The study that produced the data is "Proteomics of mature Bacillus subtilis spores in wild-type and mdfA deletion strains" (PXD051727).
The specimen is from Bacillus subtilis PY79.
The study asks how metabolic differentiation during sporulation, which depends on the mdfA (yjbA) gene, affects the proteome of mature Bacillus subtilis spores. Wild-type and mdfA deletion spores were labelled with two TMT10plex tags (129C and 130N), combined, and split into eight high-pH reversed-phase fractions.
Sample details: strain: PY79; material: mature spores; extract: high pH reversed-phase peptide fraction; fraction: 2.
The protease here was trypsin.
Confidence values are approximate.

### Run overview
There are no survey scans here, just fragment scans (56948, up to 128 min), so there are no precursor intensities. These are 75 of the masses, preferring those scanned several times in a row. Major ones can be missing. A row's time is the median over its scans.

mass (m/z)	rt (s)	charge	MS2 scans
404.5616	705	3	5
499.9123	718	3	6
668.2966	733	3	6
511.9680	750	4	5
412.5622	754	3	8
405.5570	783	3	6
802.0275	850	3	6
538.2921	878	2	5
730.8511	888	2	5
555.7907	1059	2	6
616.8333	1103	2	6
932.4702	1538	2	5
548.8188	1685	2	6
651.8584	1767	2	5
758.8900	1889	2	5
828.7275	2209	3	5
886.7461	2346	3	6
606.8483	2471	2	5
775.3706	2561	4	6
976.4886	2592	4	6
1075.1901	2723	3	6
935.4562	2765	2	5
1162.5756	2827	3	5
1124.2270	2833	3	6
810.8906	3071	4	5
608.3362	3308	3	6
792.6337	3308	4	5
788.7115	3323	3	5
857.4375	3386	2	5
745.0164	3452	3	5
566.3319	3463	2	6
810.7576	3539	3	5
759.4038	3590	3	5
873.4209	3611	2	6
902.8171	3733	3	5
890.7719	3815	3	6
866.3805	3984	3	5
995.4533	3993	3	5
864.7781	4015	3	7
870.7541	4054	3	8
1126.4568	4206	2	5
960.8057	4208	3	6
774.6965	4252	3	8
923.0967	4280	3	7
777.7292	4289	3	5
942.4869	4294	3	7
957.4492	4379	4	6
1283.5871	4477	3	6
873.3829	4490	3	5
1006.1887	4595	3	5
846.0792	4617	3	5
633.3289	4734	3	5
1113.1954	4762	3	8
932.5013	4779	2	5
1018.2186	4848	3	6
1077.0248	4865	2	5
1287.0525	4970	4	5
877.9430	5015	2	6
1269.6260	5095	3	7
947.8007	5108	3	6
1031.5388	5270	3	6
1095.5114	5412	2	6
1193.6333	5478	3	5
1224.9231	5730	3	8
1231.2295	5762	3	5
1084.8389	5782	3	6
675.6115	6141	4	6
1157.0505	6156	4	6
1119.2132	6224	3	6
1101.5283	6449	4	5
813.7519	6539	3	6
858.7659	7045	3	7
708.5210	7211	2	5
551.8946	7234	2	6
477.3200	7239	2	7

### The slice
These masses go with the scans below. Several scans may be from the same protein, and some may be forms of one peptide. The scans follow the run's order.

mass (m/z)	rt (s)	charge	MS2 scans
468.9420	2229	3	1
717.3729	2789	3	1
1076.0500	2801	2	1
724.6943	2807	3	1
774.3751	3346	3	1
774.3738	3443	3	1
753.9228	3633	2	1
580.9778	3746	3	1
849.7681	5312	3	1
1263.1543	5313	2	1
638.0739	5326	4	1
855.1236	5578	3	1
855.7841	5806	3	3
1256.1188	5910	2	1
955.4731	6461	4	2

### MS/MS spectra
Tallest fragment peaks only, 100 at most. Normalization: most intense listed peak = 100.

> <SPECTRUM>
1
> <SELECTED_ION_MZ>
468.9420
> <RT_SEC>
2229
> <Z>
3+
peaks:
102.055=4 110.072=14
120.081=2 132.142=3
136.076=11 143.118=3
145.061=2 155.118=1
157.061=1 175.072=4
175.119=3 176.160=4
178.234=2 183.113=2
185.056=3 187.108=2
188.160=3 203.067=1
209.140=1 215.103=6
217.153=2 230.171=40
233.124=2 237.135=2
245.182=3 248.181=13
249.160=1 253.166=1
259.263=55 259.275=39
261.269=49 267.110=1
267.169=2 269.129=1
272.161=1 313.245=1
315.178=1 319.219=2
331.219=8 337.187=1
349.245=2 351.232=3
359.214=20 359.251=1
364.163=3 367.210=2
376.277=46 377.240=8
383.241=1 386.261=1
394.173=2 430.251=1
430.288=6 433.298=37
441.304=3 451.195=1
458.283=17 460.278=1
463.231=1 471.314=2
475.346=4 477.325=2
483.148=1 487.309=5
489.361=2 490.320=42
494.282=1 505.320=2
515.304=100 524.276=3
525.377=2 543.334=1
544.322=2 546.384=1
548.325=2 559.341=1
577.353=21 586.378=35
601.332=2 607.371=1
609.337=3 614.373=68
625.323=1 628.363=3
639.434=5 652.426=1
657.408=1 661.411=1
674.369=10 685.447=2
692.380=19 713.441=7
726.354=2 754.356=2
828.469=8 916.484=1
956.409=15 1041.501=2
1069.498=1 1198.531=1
Fragment assignments: {"376.277": "y1 +K(tmt)", "433.298": "y2 +G", "217.153": "y2^2+", "490.320": "y3 +G", "577.353": "y4 +S", "692.380": "y5 +D", "359.214": "b1 +(tmt)-E", "458.283": "b2 +V", "515.304": "b3 +G", "614.373": "b4 +V", "713.441": "b5 +V", "828.469": "b6 +D", "359.251": "y1-NH3", "559.341": "y4-H2O", "674.369": "y5-H2O", "331.219": "a1", "430.288": "a2", "487.309": "a3", "586.378": "a4", "685.447": "a5", "145.061": "int SG", "175.072": "int DS-CO", "185.056": "int DS-H2O", "187.108": "int VD-CO", "203.067": "int DS", "215.103": "int VD", "102.055": "Imm-E", "230.171": "intact tag"}
Candidate sequences:
- (tmt)-EVGVVDSGGK(tmt) [99%]
From: Protein YloV (yloV, O34751)

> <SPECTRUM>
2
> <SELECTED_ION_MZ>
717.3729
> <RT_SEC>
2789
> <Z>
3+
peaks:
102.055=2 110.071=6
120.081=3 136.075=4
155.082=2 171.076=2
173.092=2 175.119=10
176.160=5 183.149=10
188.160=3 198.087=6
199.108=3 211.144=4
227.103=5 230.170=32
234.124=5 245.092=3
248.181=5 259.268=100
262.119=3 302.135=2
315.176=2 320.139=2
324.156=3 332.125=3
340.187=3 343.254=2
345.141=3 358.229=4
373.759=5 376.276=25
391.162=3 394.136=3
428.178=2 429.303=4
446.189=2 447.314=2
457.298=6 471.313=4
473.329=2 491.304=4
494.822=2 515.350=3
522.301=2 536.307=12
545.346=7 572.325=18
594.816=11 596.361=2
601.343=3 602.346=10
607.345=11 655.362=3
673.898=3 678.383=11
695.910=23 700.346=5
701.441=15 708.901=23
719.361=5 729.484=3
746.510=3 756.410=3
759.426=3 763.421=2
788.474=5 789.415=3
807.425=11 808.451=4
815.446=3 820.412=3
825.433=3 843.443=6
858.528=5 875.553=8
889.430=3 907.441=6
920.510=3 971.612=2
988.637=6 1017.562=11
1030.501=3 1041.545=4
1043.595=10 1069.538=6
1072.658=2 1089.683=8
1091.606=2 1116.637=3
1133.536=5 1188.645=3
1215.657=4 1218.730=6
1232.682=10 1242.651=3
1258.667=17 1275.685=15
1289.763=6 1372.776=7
Fragment assignments: {"376.276": "y1 +K(tmt)", "536.307": "y2 +C(cam)", "607.345": "y3 +A", "678.383": "y4 +A", "807.425": "y5 +E", "920.510": "y6 +I", "1017.562": "y7 +P", "358.229": "b2 +(tmt)-AG", "457.298": "b3 +V", "572.325": "b4 +D", "719.361": "b5 +M(ox)", "820.412": "b6 +T", "907.441": "b7 +S", "1133.536": "b9 +PE", "789.415": "y5-H2O", "655.362": "b5-CH4SO", "756.410": "b6-CH4SO", "843.443": "b7-CH4SO", "889.430": "b7-H2O", "1069.538": "b9-CH4SO", "429.303": "a3", "324.156": "int PEP", "340.187": "int EPI", "102.055": "Imm-E", "230.170": "intact tag"}
Candidate sequences:
- (tmt)-AGVDM(ox)TSPEPIEAAC(cam)K(tmt) [90%]
From: Oligopeptidase PepF (pepF, O31605)

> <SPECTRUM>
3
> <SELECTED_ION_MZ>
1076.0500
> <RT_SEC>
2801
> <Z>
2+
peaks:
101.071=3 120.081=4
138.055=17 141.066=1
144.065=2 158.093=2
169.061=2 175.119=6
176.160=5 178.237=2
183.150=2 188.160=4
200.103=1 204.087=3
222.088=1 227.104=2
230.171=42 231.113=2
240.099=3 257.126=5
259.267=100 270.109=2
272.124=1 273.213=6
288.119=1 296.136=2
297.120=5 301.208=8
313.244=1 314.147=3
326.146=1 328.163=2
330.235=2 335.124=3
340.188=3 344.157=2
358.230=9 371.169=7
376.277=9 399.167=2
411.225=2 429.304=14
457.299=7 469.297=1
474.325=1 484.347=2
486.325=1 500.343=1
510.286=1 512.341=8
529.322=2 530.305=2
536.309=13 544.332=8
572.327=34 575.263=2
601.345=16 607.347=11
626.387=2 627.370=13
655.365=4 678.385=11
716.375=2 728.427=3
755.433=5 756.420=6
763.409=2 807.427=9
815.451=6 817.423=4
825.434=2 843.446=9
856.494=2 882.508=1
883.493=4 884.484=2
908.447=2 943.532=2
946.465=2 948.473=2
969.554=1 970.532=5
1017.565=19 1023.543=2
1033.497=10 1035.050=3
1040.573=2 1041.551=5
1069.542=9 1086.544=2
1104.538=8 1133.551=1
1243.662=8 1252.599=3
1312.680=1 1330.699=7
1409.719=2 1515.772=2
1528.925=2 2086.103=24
Fragment assignments: {"376.277": "y1 +K(tmt)", "536.309": "y2 +C(cam)", "607.347": "y3 +A", "678.385": "y4 +A", "807.427": "y5 +E", "1017.565": "y7 +PI", "1243.662": "y9 +PE", "1330.699": "y10 +S", "716.375": "y11^2+ +T", "301.208": "b1 +(tmt)-A", "358.230": "b2 +G", "457.299": "b3 +V", "572.327": "b4 +D", "1312.680": "y10-H2O", "655.365": "b5-CH4SO", "843.446": "b7-CH4SO", "1069.542": "b9-CH4SO", "273.213": "a1", "330.235": "a2", "429.304": "a3", "544.332": "a4", "272.124": "int GVD", "340.188": "int EPI", "411.225": "int PIEA", "230.171": "intact tag"}
Candidate sequences:
- (tmt)-AGVDM(ox)TSPEPIEAAC(cam)K(tmt) at M+1 [99%]
From: Oligopeptidase PepF (pepF, O31605)

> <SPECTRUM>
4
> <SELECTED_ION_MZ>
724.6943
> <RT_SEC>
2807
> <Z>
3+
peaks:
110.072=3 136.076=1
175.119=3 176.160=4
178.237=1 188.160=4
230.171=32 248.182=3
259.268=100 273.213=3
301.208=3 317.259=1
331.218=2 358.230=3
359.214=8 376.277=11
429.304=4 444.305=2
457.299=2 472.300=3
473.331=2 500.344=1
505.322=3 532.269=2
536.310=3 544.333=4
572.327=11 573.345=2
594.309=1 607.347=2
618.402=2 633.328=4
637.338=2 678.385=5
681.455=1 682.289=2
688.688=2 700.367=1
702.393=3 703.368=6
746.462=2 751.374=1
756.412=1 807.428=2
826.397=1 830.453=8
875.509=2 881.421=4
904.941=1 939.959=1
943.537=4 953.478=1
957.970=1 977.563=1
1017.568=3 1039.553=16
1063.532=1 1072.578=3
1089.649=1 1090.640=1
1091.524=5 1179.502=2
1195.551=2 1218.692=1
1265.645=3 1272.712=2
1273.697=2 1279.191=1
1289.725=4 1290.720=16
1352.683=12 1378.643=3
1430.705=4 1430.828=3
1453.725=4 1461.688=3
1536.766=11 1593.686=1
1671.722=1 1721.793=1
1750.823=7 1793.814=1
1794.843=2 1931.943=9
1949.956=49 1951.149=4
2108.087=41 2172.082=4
Fragment assignments: {"376.277": "y1 +K(tmt)", "536.310": "y2 +C(cam)", "607.347": "y3 +A", "678.385": "y4 +A", "807.428": "y5 +E", "1017.568": "y7 +PI", "1265.645": "y9 +PE(na)", "633.328": "y9^2+", "1352.683": "y10 +S", "1453.725": "y11 +T", "301.208": "b1 +(tmt)-A", "358.230": "b2 +G", "457.299": "b3 +V", "572.327": "b4 +D", "1536.766": "y12-CH4SO", "756.412": "b6-CH4SO", "1091.524": "b9-CH4SO", "1430.705": "b12-CH4SO", "273.213": "a1", "429.304": "a3", "544.333": "a4", "703.368": "precursor-CH4SO^3+", "2172.082": "precursor", "230.171": "intact tag"}
Candidate sequences:
- (tmt)-AGVDM(ox)TSPEPIEAAC(cam)K(tmt) with a sodium ion in place of a proton (+21.982 Da) (unlocalised) [40%]
- something else [60%]
From: Oligopeptidase PepF (pepF, O31605), if the peptide is right

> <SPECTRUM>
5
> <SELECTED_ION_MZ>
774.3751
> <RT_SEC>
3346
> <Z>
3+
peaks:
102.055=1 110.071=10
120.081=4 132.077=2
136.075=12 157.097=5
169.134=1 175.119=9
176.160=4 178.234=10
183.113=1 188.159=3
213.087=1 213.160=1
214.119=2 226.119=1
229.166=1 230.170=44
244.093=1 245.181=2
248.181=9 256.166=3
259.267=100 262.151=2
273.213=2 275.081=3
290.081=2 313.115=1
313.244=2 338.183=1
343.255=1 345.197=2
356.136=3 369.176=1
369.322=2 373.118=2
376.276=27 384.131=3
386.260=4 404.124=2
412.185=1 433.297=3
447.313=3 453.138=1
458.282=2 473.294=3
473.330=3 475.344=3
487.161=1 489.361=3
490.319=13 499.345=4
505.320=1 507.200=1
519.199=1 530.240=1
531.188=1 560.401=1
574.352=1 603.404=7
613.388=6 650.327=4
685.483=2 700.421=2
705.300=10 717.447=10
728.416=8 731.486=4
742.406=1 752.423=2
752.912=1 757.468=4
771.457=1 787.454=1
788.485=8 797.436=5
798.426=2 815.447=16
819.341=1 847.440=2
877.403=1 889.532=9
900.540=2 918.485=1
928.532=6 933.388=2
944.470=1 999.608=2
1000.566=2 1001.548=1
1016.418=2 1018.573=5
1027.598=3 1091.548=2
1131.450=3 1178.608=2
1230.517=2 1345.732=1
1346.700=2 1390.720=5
Fragment assignments: {"175.119": "y1 +R", "507.200": "y4 +C(cam)GD", "705.300": "y6 +PT", "819.341": "y7 +N", "933.388": "y8 +N", "386.260": "b2 +(tmt)-GV", "499.345": "b3 +L", "613.388": "b4 +N", "728.416": "b5 +D", "815.447": "b6 +S", "928.532": "b7 +I", "1027.598": "b8 +V", "1016.418": "y9-CH4SO", "1131.450": "y10-CH4SO", "1230.517": "y11-CH4SO", "797.436": "b6-H2O", "798.426": "b6-NH3", "700.421": "a5", "787.454": "a6", "900.540": "a7", "999.608": "a8", "230.170": "intact tag"}
Candidate sequences:
- (tmt)-GVLNDSIVVDM(ox)NNPTC(cam)GDR [99%]
From: Zinc-dependent sulfurtransferase SufU (sufU, O32163)

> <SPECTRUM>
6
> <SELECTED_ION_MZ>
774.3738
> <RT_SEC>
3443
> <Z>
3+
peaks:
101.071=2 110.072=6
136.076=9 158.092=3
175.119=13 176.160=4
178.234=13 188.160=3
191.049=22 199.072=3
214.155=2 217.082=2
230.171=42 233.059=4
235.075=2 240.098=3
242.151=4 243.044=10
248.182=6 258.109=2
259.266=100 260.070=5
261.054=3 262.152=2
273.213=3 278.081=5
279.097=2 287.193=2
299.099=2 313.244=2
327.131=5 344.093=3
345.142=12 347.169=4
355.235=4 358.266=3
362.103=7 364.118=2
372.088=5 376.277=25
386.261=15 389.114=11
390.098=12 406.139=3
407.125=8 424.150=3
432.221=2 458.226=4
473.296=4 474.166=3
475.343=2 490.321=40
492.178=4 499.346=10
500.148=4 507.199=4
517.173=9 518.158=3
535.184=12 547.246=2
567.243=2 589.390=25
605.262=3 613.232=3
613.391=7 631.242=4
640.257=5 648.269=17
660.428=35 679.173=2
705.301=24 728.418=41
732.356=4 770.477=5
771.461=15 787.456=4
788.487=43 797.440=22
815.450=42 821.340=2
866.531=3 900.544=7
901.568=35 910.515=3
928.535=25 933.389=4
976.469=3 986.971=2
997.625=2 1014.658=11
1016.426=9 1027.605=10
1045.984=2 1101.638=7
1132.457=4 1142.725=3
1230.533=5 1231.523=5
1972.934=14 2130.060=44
Same precursor as scan 5, but 2 min later. Shared peaks include that scan's b5, b6, b7, b8, y1, y4, y6 and y8.
Fragment assignments: {"175.119": "y1 +R", "347.169": "y3 +GD", "507.199": "y4 +C(cam)", "705.301": "y6 +PT", "933.389": "y8 +NN", "287.193": "b1 +(tmt)-G", "386.261": "b2 +V", "499.346": "b3 +L", "613.391": "b4 +N", "728.418": "b5 +D", "815.450": "b6 +S", "928.535": "b7 +I", "1027.605": "b8 +V", "158.092": "y1-NH3", "1016.426": "y9-CH4SO", "797.440": "b6-H2O", "910.515": "b7-H2O", "358.266": "a2", "787.456": "a6", "900.544": "a7", "230.171": "intact tag"}
Candidate sequences:
- (tmt)-GVLNDSIVVDM(ox)NNPTC(cam)GDR [99%]
From: Zinc-dependent sulfurtransferase SufU (sufU, O32163)

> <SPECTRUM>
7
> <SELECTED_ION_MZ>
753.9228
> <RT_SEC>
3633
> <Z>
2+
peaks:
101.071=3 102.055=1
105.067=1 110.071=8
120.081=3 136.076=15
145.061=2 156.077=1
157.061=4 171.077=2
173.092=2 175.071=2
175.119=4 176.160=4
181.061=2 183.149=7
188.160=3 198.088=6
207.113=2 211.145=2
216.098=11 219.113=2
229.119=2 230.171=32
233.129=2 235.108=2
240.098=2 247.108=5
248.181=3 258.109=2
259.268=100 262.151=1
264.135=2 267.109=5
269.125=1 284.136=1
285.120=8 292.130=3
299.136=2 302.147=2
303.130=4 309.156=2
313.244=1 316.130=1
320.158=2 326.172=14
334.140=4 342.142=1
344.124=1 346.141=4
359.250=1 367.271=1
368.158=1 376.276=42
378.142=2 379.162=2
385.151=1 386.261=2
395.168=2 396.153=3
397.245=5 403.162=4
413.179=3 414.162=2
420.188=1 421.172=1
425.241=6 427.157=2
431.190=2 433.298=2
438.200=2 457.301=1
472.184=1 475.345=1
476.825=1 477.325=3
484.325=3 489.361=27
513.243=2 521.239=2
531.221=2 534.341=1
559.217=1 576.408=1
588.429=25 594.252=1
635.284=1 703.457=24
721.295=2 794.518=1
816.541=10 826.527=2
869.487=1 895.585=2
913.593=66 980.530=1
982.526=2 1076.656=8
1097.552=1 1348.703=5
Fragment assignments: {"376.276": "y1 +K(tmt)", "489.361": "y2 +L", "588.429": "y3 +V", "703.457": "y4 +D", "816.541": "y5 +I", "913.593": "y6 +P", "457.301": "y6^2+", "1076.656": "y7 +Y", "216.098": "b3 +AGS", "303.130": "b4 +S", "431.190": "b5 +Q", "594.252": "b6 +Y", "359.250": "y1-NH3", "895.585": "y6-H2O", "198.088": "b3-H2O", "285.120": "b4-H2O", "413.179": "b5-H2O", "414.162": "b5-NH3", "101.071": "a2", "145.061": "int GS", "157.061": "int SS-H2O", "175.071": "int SS", "183.149": "int PI-CO", "211.145": "int PI", "229.119": "int ID", "264.135": "int QY-CO", "292.130": "int QY", "326.172": "int PID", "379.162": "int SQY", "425.241": "int PIDV", "136.076": "Imm-Y", "230.171": "intact tag"}
Candidate sequences:
- AGSSQYPIDVLK(tmt) [99%]
From: Oligopeptidase PepF (pepF, O31605)

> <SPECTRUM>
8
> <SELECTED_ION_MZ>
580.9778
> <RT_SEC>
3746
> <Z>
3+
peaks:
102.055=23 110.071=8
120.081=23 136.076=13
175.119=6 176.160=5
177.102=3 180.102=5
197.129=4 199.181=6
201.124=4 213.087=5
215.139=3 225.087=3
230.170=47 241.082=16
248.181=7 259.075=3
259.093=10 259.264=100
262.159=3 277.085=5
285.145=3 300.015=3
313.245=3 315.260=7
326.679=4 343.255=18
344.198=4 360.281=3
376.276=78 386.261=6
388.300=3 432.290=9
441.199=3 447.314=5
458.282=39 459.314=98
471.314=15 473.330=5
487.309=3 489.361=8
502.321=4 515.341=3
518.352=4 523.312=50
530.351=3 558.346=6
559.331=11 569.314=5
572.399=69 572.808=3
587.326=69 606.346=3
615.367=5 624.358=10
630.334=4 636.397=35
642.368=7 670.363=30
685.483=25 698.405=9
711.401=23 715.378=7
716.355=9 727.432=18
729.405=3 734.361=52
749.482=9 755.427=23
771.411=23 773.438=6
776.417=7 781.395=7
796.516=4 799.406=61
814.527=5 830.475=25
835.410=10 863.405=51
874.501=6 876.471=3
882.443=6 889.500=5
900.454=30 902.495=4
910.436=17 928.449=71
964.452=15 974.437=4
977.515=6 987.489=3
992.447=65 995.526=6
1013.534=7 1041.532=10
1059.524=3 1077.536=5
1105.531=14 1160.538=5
Fragment assignments: {"376.276": "y1 +K(tmt)", "523.312": "y2 +M(ox)", "262.159": "y2^2+", "636.397": "y3 +L", "749.482": "y4 +L", "343.255": "b1 +(tmt)-L", "458.282": "b2 +D", "587.326": "b3 +E", "734.361": "b4 +M(ox)", "863.405": "b5 +E", "992.447": "b6 +E", "1105.531": "b7 +L", "459.314": "y2-CH4SO", "572.399": "y3-CH4SO", "685.483": "y4-CH4SO", "814.527": "y5-CH4SO", "569.314": "b3-H2O", "670.363": "b4-CH4SO", "716.355": "b4-H2O", "799.406": "b5-CH4SO", "928.449": "b6-CH4SO", "974.437": "b6-H2O", "1041.532": "b7-CH4SO", "315.260": "a1", "559.331": "a3", "835.410": "a5", "964.452": "a6", "1077.536": "a7", "102.055": "Imm-E", "230.170": "intact tag"}
Candidate sequences:
- (tmt)-LDEM(ox)EELLM(ox)K(tmt) [99%]
From: Oligopeptidase PepF (pepF, O31605)

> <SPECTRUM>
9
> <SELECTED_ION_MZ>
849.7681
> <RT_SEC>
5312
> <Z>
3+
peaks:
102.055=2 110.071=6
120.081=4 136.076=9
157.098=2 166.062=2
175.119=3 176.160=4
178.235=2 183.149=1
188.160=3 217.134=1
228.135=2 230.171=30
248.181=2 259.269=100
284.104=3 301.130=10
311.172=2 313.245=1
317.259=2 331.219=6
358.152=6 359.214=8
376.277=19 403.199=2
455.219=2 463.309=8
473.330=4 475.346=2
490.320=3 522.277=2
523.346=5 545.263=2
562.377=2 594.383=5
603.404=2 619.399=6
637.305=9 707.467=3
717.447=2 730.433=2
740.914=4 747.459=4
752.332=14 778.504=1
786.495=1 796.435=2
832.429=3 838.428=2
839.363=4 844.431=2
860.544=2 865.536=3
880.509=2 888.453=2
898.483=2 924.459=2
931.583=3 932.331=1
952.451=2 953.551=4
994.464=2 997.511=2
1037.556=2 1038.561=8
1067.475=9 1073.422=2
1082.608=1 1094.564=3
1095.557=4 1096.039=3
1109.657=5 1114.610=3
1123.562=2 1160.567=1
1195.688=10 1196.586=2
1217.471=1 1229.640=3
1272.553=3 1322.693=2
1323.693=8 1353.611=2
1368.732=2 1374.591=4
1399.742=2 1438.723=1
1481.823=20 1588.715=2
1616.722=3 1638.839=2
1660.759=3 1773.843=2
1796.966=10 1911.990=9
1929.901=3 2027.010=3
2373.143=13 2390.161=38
Fragment assignments: {"376.277": "y1 +K(tmt)", "463.309": "y2 +S", "562.377": "y3 +V", "619.399": "y4 +G", "747.459": "y5 +Q", "860.544": "y6 +L", "931.583": "y7 +A", "1082.608": "y8 +E(na)", "1195.688": "y9 +I", "740.914": "y12^2+ +LGD", "898.483": "y15^2+ +SID", "359.214": "b1 +(tmt)-E", "522.277": "b2 +Y", "637.305": "b3 +D", "752.332": "b4 +D", "839.363": "b5 +S", "952.451": "b6 +I", "1067.475": "b7 +D", "1616.722": "b12", "730.433": "y5-NH3", "331.219": "a1", "924.459": "a6", "1588.715": "a12", "102.055": "Imm-E", "136.076": "Imm-Y", "230.171": "intact tag"}
Candidate sequences:
- (tmt)-EYDDSIDLGDIEALQGVSK(tmt) and a sodium ion in place of a proton (+21.982 Da), position not fixed by the fragments [90%]
From: Zinc-dependent sulfurtransferase SufU (sufU, O32163)

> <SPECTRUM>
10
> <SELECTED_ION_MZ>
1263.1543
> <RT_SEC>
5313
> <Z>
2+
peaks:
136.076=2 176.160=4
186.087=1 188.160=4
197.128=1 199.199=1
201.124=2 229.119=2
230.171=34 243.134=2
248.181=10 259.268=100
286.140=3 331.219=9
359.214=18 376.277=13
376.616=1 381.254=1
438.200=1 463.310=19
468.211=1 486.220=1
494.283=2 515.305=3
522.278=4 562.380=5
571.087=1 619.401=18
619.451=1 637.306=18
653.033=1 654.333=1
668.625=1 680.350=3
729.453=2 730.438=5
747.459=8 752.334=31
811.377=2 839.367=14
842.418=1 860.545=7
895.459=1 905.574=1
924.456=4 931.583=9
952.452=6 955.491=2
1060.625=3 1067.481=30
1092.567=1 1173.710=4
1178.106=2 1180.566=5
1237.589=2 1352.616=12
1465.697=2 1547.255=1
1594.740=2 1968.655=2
Compared with scan 9, the neutral mass is about 21.99 Da lighter. Shared peaks include scan 9's b7, y1, y2, y3, y4, y5, y6 and y7. Moved by the same mass: scan 9's b12 to 1594.740, y8 to 1060.625, y9 to 1173.710.
Fragment assignments: {"376.277": "y1 +K(tmt)", "463.310": "y2 +S", "562.380": "y3 +V", "619.401": "y4 +G", "747.459": "y5 +Q", "860.545": "y6 +L", "931.583": "y7 +A", "1060.625": "y8 +E", "1173.710": "y9 +I", "359.214": "b1 +(tmt)-E", "522.278": "b2 +Y", "637.306": "b3 +D", "752.334": "b4 +D", "839.367": "b5 +S", "952.452": "b6 +I", "1067.481": "b7 +D", "1180.566": "b8 +L", "1237.589": "b9 +G", "1352.616": "b10 +D", "1465.697": "b11 +I", "1594.740": "b12 +E", "729.453": "y5-H2O", "730.438": "y5-NH3", "331.219": "a1", "494.283": "a2", "811.377": "a5", "924.456": "a6", "186.087": "int QG", "201.124": "int SI", "229.119": "int ID", "243.134": "int IE", "286.140": "int DLG", "136.076": "Imm-Y", "230.171": "intact tag"}
Candidate sequences:
- (tmt)-EYDDSIDLGDIEALQGVSK(tmt) [99%]
From: Zinc-dependent sulfurtransferase SufU (sufU, O32163)

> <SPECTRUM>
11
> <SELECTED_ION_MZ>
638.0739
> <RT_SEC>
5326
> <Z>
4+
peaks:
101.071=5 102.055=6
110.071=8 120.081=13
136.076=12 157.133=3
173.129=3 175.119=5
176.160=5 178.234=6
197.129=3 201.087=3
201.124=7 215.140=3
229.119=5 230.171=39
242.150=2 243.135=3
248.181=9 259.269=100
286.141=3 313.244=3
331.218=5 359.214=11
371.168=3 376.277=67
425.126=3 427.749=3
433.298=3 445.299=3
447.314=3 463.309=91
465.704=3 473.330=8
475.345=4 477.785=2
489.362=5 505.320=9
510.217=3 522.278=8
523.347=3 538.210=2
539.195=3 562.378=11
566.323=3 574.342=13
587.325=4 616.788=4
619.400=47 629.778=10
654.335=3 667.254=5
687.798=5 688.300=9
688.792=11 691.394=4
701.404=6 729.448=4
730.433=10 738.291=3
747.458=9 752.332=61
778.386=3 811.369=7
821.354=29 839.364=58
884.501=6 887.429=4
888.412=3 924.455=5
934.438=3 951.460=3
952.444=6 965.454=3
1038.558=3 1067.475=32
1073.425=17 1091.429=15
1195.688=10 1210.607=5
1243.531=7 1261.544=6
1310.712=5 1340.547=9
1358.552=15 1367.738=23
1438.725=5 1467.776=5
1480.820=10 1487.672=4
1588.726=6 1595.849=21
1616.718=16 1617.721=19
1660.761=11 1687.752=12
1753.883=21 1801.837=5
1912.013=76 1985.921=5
Compared with scan 10, this peptide measures about 23.97 Da heavier. Shared peaks include that scan's b4, b5, b6, y1, y2, y3, y4 and y5. Shifted by that mass: that scan's b7 to 1091.429, b9 to 1261.544.
Fragment assignments: {"376.277": "y1 +K(tmt)", "463.309": "y2 +S", "562.378": "y3 +V", "619.400": "y4 +G", "747.458": "y5 +Q", "359.214": "b1 +(tmt)-E", "522.278": "b2 +Y", "752.332": "b4 +DD", "839.364": "b5 +S", "952.444": "b6 +I", "1091.429": "b7 +D(al)", "1261.544": "b9 +LG", "445.299": "y2-H2O", "729.448": "y5-H2O", "730.433": "y5-NH3", "821.354": "b5-H2O", "934.438": "b6-H2O", "1073.425": "b7-H2O", "1243.531": "b9-H2O", "1358.552": "b10-H2O", "331.218": "a1", "811.369": "a5", "924.455": "a6", "173.129": "int SI-CO", "201.087": "int EA", "201.124": "int SI", "215.140": "int IE-CO", "229.119": "int DI", "242.150": "int LQ", "243.135": "int IE", "286.141": "int LGD", "425.126": "int D(al)LGD", "101.071": "Imm-Q", "102.055": "Imm-E", "136.076": "Imm-Y", "230.171": "intact tag"}
Candidate sequences:
- (tmt)-EYDDSIDLGDIEALQGVSK(tmt), carrying an aluminium ion in place of three protons (+23.958 Da) at an undetermined site [90%]
From: Zinc-dependent sulfurtransferase SufU (sufU, O32163)

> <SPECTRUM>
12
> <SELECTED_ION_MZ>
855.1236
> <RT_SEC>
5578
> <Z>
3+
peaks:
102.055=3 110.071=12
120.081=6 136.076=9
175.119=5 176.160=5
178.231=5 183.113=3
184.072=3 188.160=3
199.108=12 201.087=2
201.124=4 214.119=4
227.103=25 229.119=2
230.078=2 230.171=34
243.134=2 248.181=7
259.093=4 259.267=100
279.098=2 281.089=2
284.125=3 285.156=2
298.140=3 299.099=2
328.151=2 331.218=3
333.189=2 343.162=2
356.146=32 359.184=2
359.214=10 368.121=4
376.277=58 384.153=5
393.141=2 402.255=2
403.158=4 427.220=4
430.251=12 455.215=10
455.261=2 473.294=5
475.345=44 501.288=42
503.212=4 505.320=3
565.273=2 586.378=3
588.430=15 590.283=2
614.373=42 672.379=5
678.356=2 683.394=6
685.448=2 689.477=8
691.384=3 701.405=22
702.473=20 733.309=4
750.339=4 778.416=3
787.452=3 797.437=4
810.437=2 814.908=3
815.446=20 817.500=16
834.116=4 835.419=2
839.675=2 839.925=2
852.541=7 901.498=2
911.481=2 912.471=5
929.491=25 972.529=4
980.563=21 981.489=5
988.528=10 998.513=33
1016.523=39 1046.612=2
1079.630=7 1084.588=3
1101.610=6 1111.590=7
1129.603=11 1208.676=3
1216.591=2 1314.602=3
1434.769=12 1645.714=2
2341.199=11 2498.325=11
Fragment assignments: {"376.277": "y1 +K(tmt)", "475.345": "y2 +V", "588.430": "y3 +L", "702.473": "y4 +N", "817.500": "y5 +D", "980.563": "y6 +Y", "1079.630": "y7 +V", "1208.676": "y8 +E", "1434.769": "y10 +PE", "359.214": "b1 +(tmt)-E", "430.251": "b2 +A", "501.288": "b3 +A", "614.373": "b4 +L", "701.405": "b5 +S", "815.446": "b6 +N", "929.491": "b7 +N", "1016.523": "b8 +S", "1129.603": "b9 +I", "685.448": "y4-NH3", "683.394": "b5-H2O", "797.437": "b6-H2O", "911.481": "b7-H2O", "912.471": "b7-NH3", "998.513": "b8-H2O", "1111.590": "b9-H2O", "331.218": "a1", "402.255": "a2", "473.294": "a3", "586.378": "a4", "787.452": "a6", "901.498": "a7", "988.528": "a8", "1101.610": "a9", "183.113": "int LS-H2O", "199.108": "int PE-CO", "201.124": "int LS", "227.103": "int PE", "229.119": "int EV", "230.078": "int DN", "259.093": "int EE", "279.098": "int YD", "343.162": "int DNL", "356.146": "int PEE", "393.141": "int YDN", "403.158": "int SNNS", "427.220": "int SIPE", "455.215": "int PEEV", "733.309": "int PEEVYD", "102.055": "Imm-E", "136.076": "Imm-Y", "230.171": "intact tag"}
Candidate sequences:
- (tmt)-EAALSNNSIPEEVYDNLVK(tmt) [99%]
From: Oligopeptidase PepF (pepF, O31605)

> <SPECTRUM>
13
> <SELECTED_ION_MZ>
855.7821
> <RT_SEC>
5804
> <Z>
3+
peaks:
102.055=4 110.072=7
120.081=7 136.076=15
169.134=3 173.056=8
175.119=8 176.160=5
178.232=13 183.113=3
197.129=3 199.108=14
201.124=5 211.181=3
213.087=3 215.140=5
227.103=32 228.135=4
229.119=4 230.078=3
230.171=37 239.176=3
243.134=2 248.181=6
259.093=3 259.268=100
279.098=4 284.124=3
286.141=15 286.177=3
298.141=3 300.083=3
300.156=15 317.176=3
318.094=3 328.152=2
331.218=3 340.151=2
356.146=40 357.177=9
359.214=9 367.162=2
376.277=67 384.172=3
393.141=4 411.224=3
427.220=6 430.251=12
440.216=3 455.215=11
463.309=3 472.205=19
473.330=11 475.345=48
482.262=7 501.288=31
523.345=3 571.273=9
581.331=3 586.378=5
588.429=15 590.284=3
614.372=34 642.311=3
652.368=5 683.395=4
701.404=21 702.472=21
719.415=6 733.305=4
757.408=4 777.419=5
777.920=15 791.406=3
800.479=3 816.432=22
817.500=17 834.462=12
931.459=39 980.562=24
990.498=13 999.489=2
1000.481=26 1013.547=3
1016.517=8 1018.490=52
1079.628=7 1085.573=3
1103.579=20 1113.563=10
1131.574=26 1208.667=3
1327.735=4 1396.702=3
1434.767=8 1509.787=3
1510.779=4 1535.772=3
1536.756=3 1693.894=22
Against scan 12, this peptide measures about 1.98 Da heavier. Recurring here: that scan's y2, y3, y4, y5, y6, y7, y8 and y10. Moved by the same mass: scan 12's b7 to 931.459, b8 to 1018.490, b9 to 1131.574.
Fragment assignments: {"376.277": "y1 +K(tmt)", "475.345": "y2 +V", "588.429": "y3 +L", "702.472": "y4 +N", "817.500": "y5 +D", "980.562": "y6 +Y", "1079.628": "y7 +V", "1208.667": "y8 +E", "1434.767": "y10 +PE", "359.214": "b1 +(tmt)-E", "430.251": "b2 +A", "501.288": "b3 +A", "614.372": "b4 +L", "701.404": "b5 +S", "816.432": "b6 +N(deam)", "931.459": "b7 +N(deam)", "1018.490": "b8 +S", "1131.574": "b9 +I", "800.479": "y5-NH3", "683.395": "b5-H2O", "1000.481": "b8-H2O", "1113.563": "b9-H2O", "331.218": "a1", "586.378": "a4", "990.498": "a8", "1103.579": "a9", "183.113": "int LS-H2O", "199.108": "int PE-CO", "201.124": "int LS", "227.103": "int PE", "228.135": "int NL", "229.119": "int EV", "230.078": "int DN", "259.093": "int EE", "279.098": "int YD", "300.083": "int SN(deam)N(deam)-H2O", "318.094": "int SN(deam)N(deam)", "356.146": "int PEE", "393.141": "int YDN", "427.220": "int SIPE", "455.215": "int PEEV", "733.305": "int PEEVYD", "102.055": "Imm-E", "136.076": "Imm-Y", "230.171": "intact tag"}
Candidate sequences:
- (tmt)-EAALSN(deam)N(deam)SIPEEVYDNLVK(tmt) [99%]
From: Oligopeptidase PepF (pepF, O31605)

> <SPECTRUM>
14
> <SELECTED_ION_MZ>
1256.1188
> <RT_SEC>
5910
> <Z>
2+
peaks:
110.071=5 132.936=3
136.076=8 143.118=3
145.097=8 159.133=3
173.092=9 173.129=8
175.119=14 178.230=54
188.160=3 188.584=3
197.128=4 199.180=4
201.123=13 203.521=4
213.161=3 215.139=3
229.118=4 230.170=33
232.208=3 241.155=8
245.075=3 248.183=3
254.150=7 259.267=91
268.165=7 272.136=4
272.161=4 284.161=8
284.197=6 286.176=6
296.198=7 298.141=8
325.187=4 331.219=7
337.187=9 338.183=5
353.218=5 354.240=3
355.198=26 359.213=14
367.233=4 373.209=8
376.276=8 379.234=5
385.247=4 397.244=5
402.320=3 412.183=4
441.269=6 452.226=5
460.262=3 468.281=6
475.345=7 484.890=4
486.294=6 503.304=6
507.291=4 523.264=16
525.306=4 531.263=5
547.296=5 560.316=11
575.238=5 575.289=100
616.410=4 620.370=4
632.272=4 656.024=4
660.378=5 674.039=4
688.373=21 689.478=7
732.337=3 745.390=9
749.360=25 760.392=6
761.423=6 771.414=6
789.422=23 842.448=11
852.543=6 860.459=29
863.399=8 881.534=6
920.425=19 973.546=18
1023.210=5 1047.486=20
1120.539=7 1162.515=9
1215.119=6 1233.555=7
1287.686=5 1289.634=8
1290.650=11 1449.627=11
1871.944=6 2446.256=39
Fragment assignments: {"175.119": "y1 +R", "560.316": "y5", "760.392": "y7 +AE", "1289.634": "y12", "359.213": "b1 +(tmt)-E", "460.262": "b2 +T", "575.289": "b3 +D", "688.373": "b4 +I", "789.422": "b5 +T", "860.459": "b6 +A", "973.546": "b7 +L", "272.136": "y2-NH3", "771.414": "b5-H2O", "842.448": "b6-H2O", "331.219": "a1", "547.296": "a3", "660.378": "a4", "761.423": "a5", "254.150": "int TAV-H2O", "268.165": "int ITA-H2O", "272.161": "int TAV", "286.176": "int ITA", "373.209": "int TAVT", "230.170": "intact tag"}
Candidate sequences:
- (tmt)-ETDITALM(ox)TAVTEEAEASLNR at M+1 [90%]
From: Protein YloV (yloV, O34751)

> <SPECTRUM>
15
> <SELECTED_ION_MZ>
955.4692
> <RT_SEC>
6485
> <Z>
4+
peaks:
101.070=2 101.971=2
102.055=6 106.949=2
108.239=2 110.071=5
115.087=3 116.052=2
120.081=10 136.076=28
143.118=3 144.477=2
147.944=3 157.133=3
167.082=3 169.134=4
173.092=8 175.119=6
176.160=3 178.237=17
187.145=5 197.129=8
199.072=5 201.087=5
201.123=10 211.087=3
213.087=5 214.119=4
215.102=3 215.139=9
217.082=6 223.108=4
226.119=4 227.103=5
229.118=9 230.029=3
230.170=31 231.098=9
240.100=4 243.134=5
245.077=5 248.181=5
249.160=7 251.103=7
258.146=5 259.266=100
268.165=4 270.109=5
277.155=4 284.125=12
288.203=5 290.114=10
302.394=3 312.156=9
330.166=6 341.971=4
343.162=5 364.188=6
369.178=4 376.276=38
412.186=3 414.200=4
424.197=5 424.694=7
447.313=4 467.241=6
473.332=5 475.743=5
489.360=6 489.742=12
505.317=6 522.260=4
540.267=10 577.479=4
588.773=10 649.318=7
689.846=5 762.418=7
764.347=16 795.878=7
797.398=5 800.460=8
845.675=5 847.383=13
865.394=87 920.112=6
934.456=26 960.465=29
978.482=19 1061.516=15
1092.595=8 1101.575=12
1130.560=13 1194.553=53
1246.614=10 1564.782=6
Fragment assignments: nothing assigned
Candidate sequences: unassigned

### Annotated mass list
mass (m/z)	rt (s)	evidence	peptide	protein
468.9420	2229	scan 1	(tmt)-EVGVVDSGGK(tmt)	yloV
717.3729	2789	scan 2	(tmt)-AGVDM(ox)TSPEPIEAAC(cam)K(tmt)	pepF
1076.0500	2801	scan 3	(tmt)-AGVDM(ox)TSPEPIEAAC(cam)K(tmt) at M+1	pepF
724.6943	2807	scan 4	(tmt)-AGVDM(ox)TSPEPIEAAC(cam)K(tmt) + a sodium ion in place of a proton (+21.982 Da) (site open) (only a guess)	pepF, if the peptide is right
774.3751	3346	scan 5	(tmt)-GVLNDSIVVDM(ox)NNPTC(cam)GDR	sufU
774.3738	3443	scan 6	(tmt)-GVLNDSIVVDM(ox)NNPTC(cam)GDR	sufU
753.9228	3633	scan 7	AGSSQYPIDVLK(tmt)	pepF
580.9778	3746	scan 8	(tmt)-LDEM(ox)EELLM(ox)K(tmt)	pepF
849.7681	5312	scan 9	(tmt)-EYDDSIDLGDIEALQGVSK(tmt) plus a sodium ion in place of a proton (+21.982 Da), site not determined	sufU
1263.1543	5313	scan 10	(tmt)-EYDDSIDLGDIEALQGVSK(tmt)	sufU
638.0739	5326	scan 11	(tmt)-EYDDSIDLGDIEALQGVSK(tmt) with an aluminium ion in place of three protons (+23.958 Da); the site is not settled	sufU
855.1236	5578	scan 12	(tmt)-EAALSNNSIPEEVYDNLVK(tmt)	pepF
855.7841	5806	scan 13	(tmt)-EAALSN(deam)N(deam)SIPEEVYDNLVK(tmt)	pepF
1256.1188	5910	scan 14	(tmt)-ETDITALM(ox)TAVTEEAEASLNR at M+1	yloV
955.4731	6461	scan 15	unassigned	-

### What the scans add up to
- Scans 1 and 14: 2 peptides of Protein YloV (yloV, O34751). These scans cover residues 151-171 and 181-190 of its 553 residues.
- Scans 2, 3, 7, 8, 12 and 13: 4 peptides of Oligopeptidase PepF (pepF, O31605). These scans cover residues 323-341, 623-634, 636-651 and 657-666 of its 670 residues. Scan 4 may belong here too.
- Scans 5, 6, 9, 10 and 11: 2 peptides of Zinc-dependent sulfurtransferase SufU (sufU, O32163). These scans cover residues 26-44 and 103-121 of its 147 residues.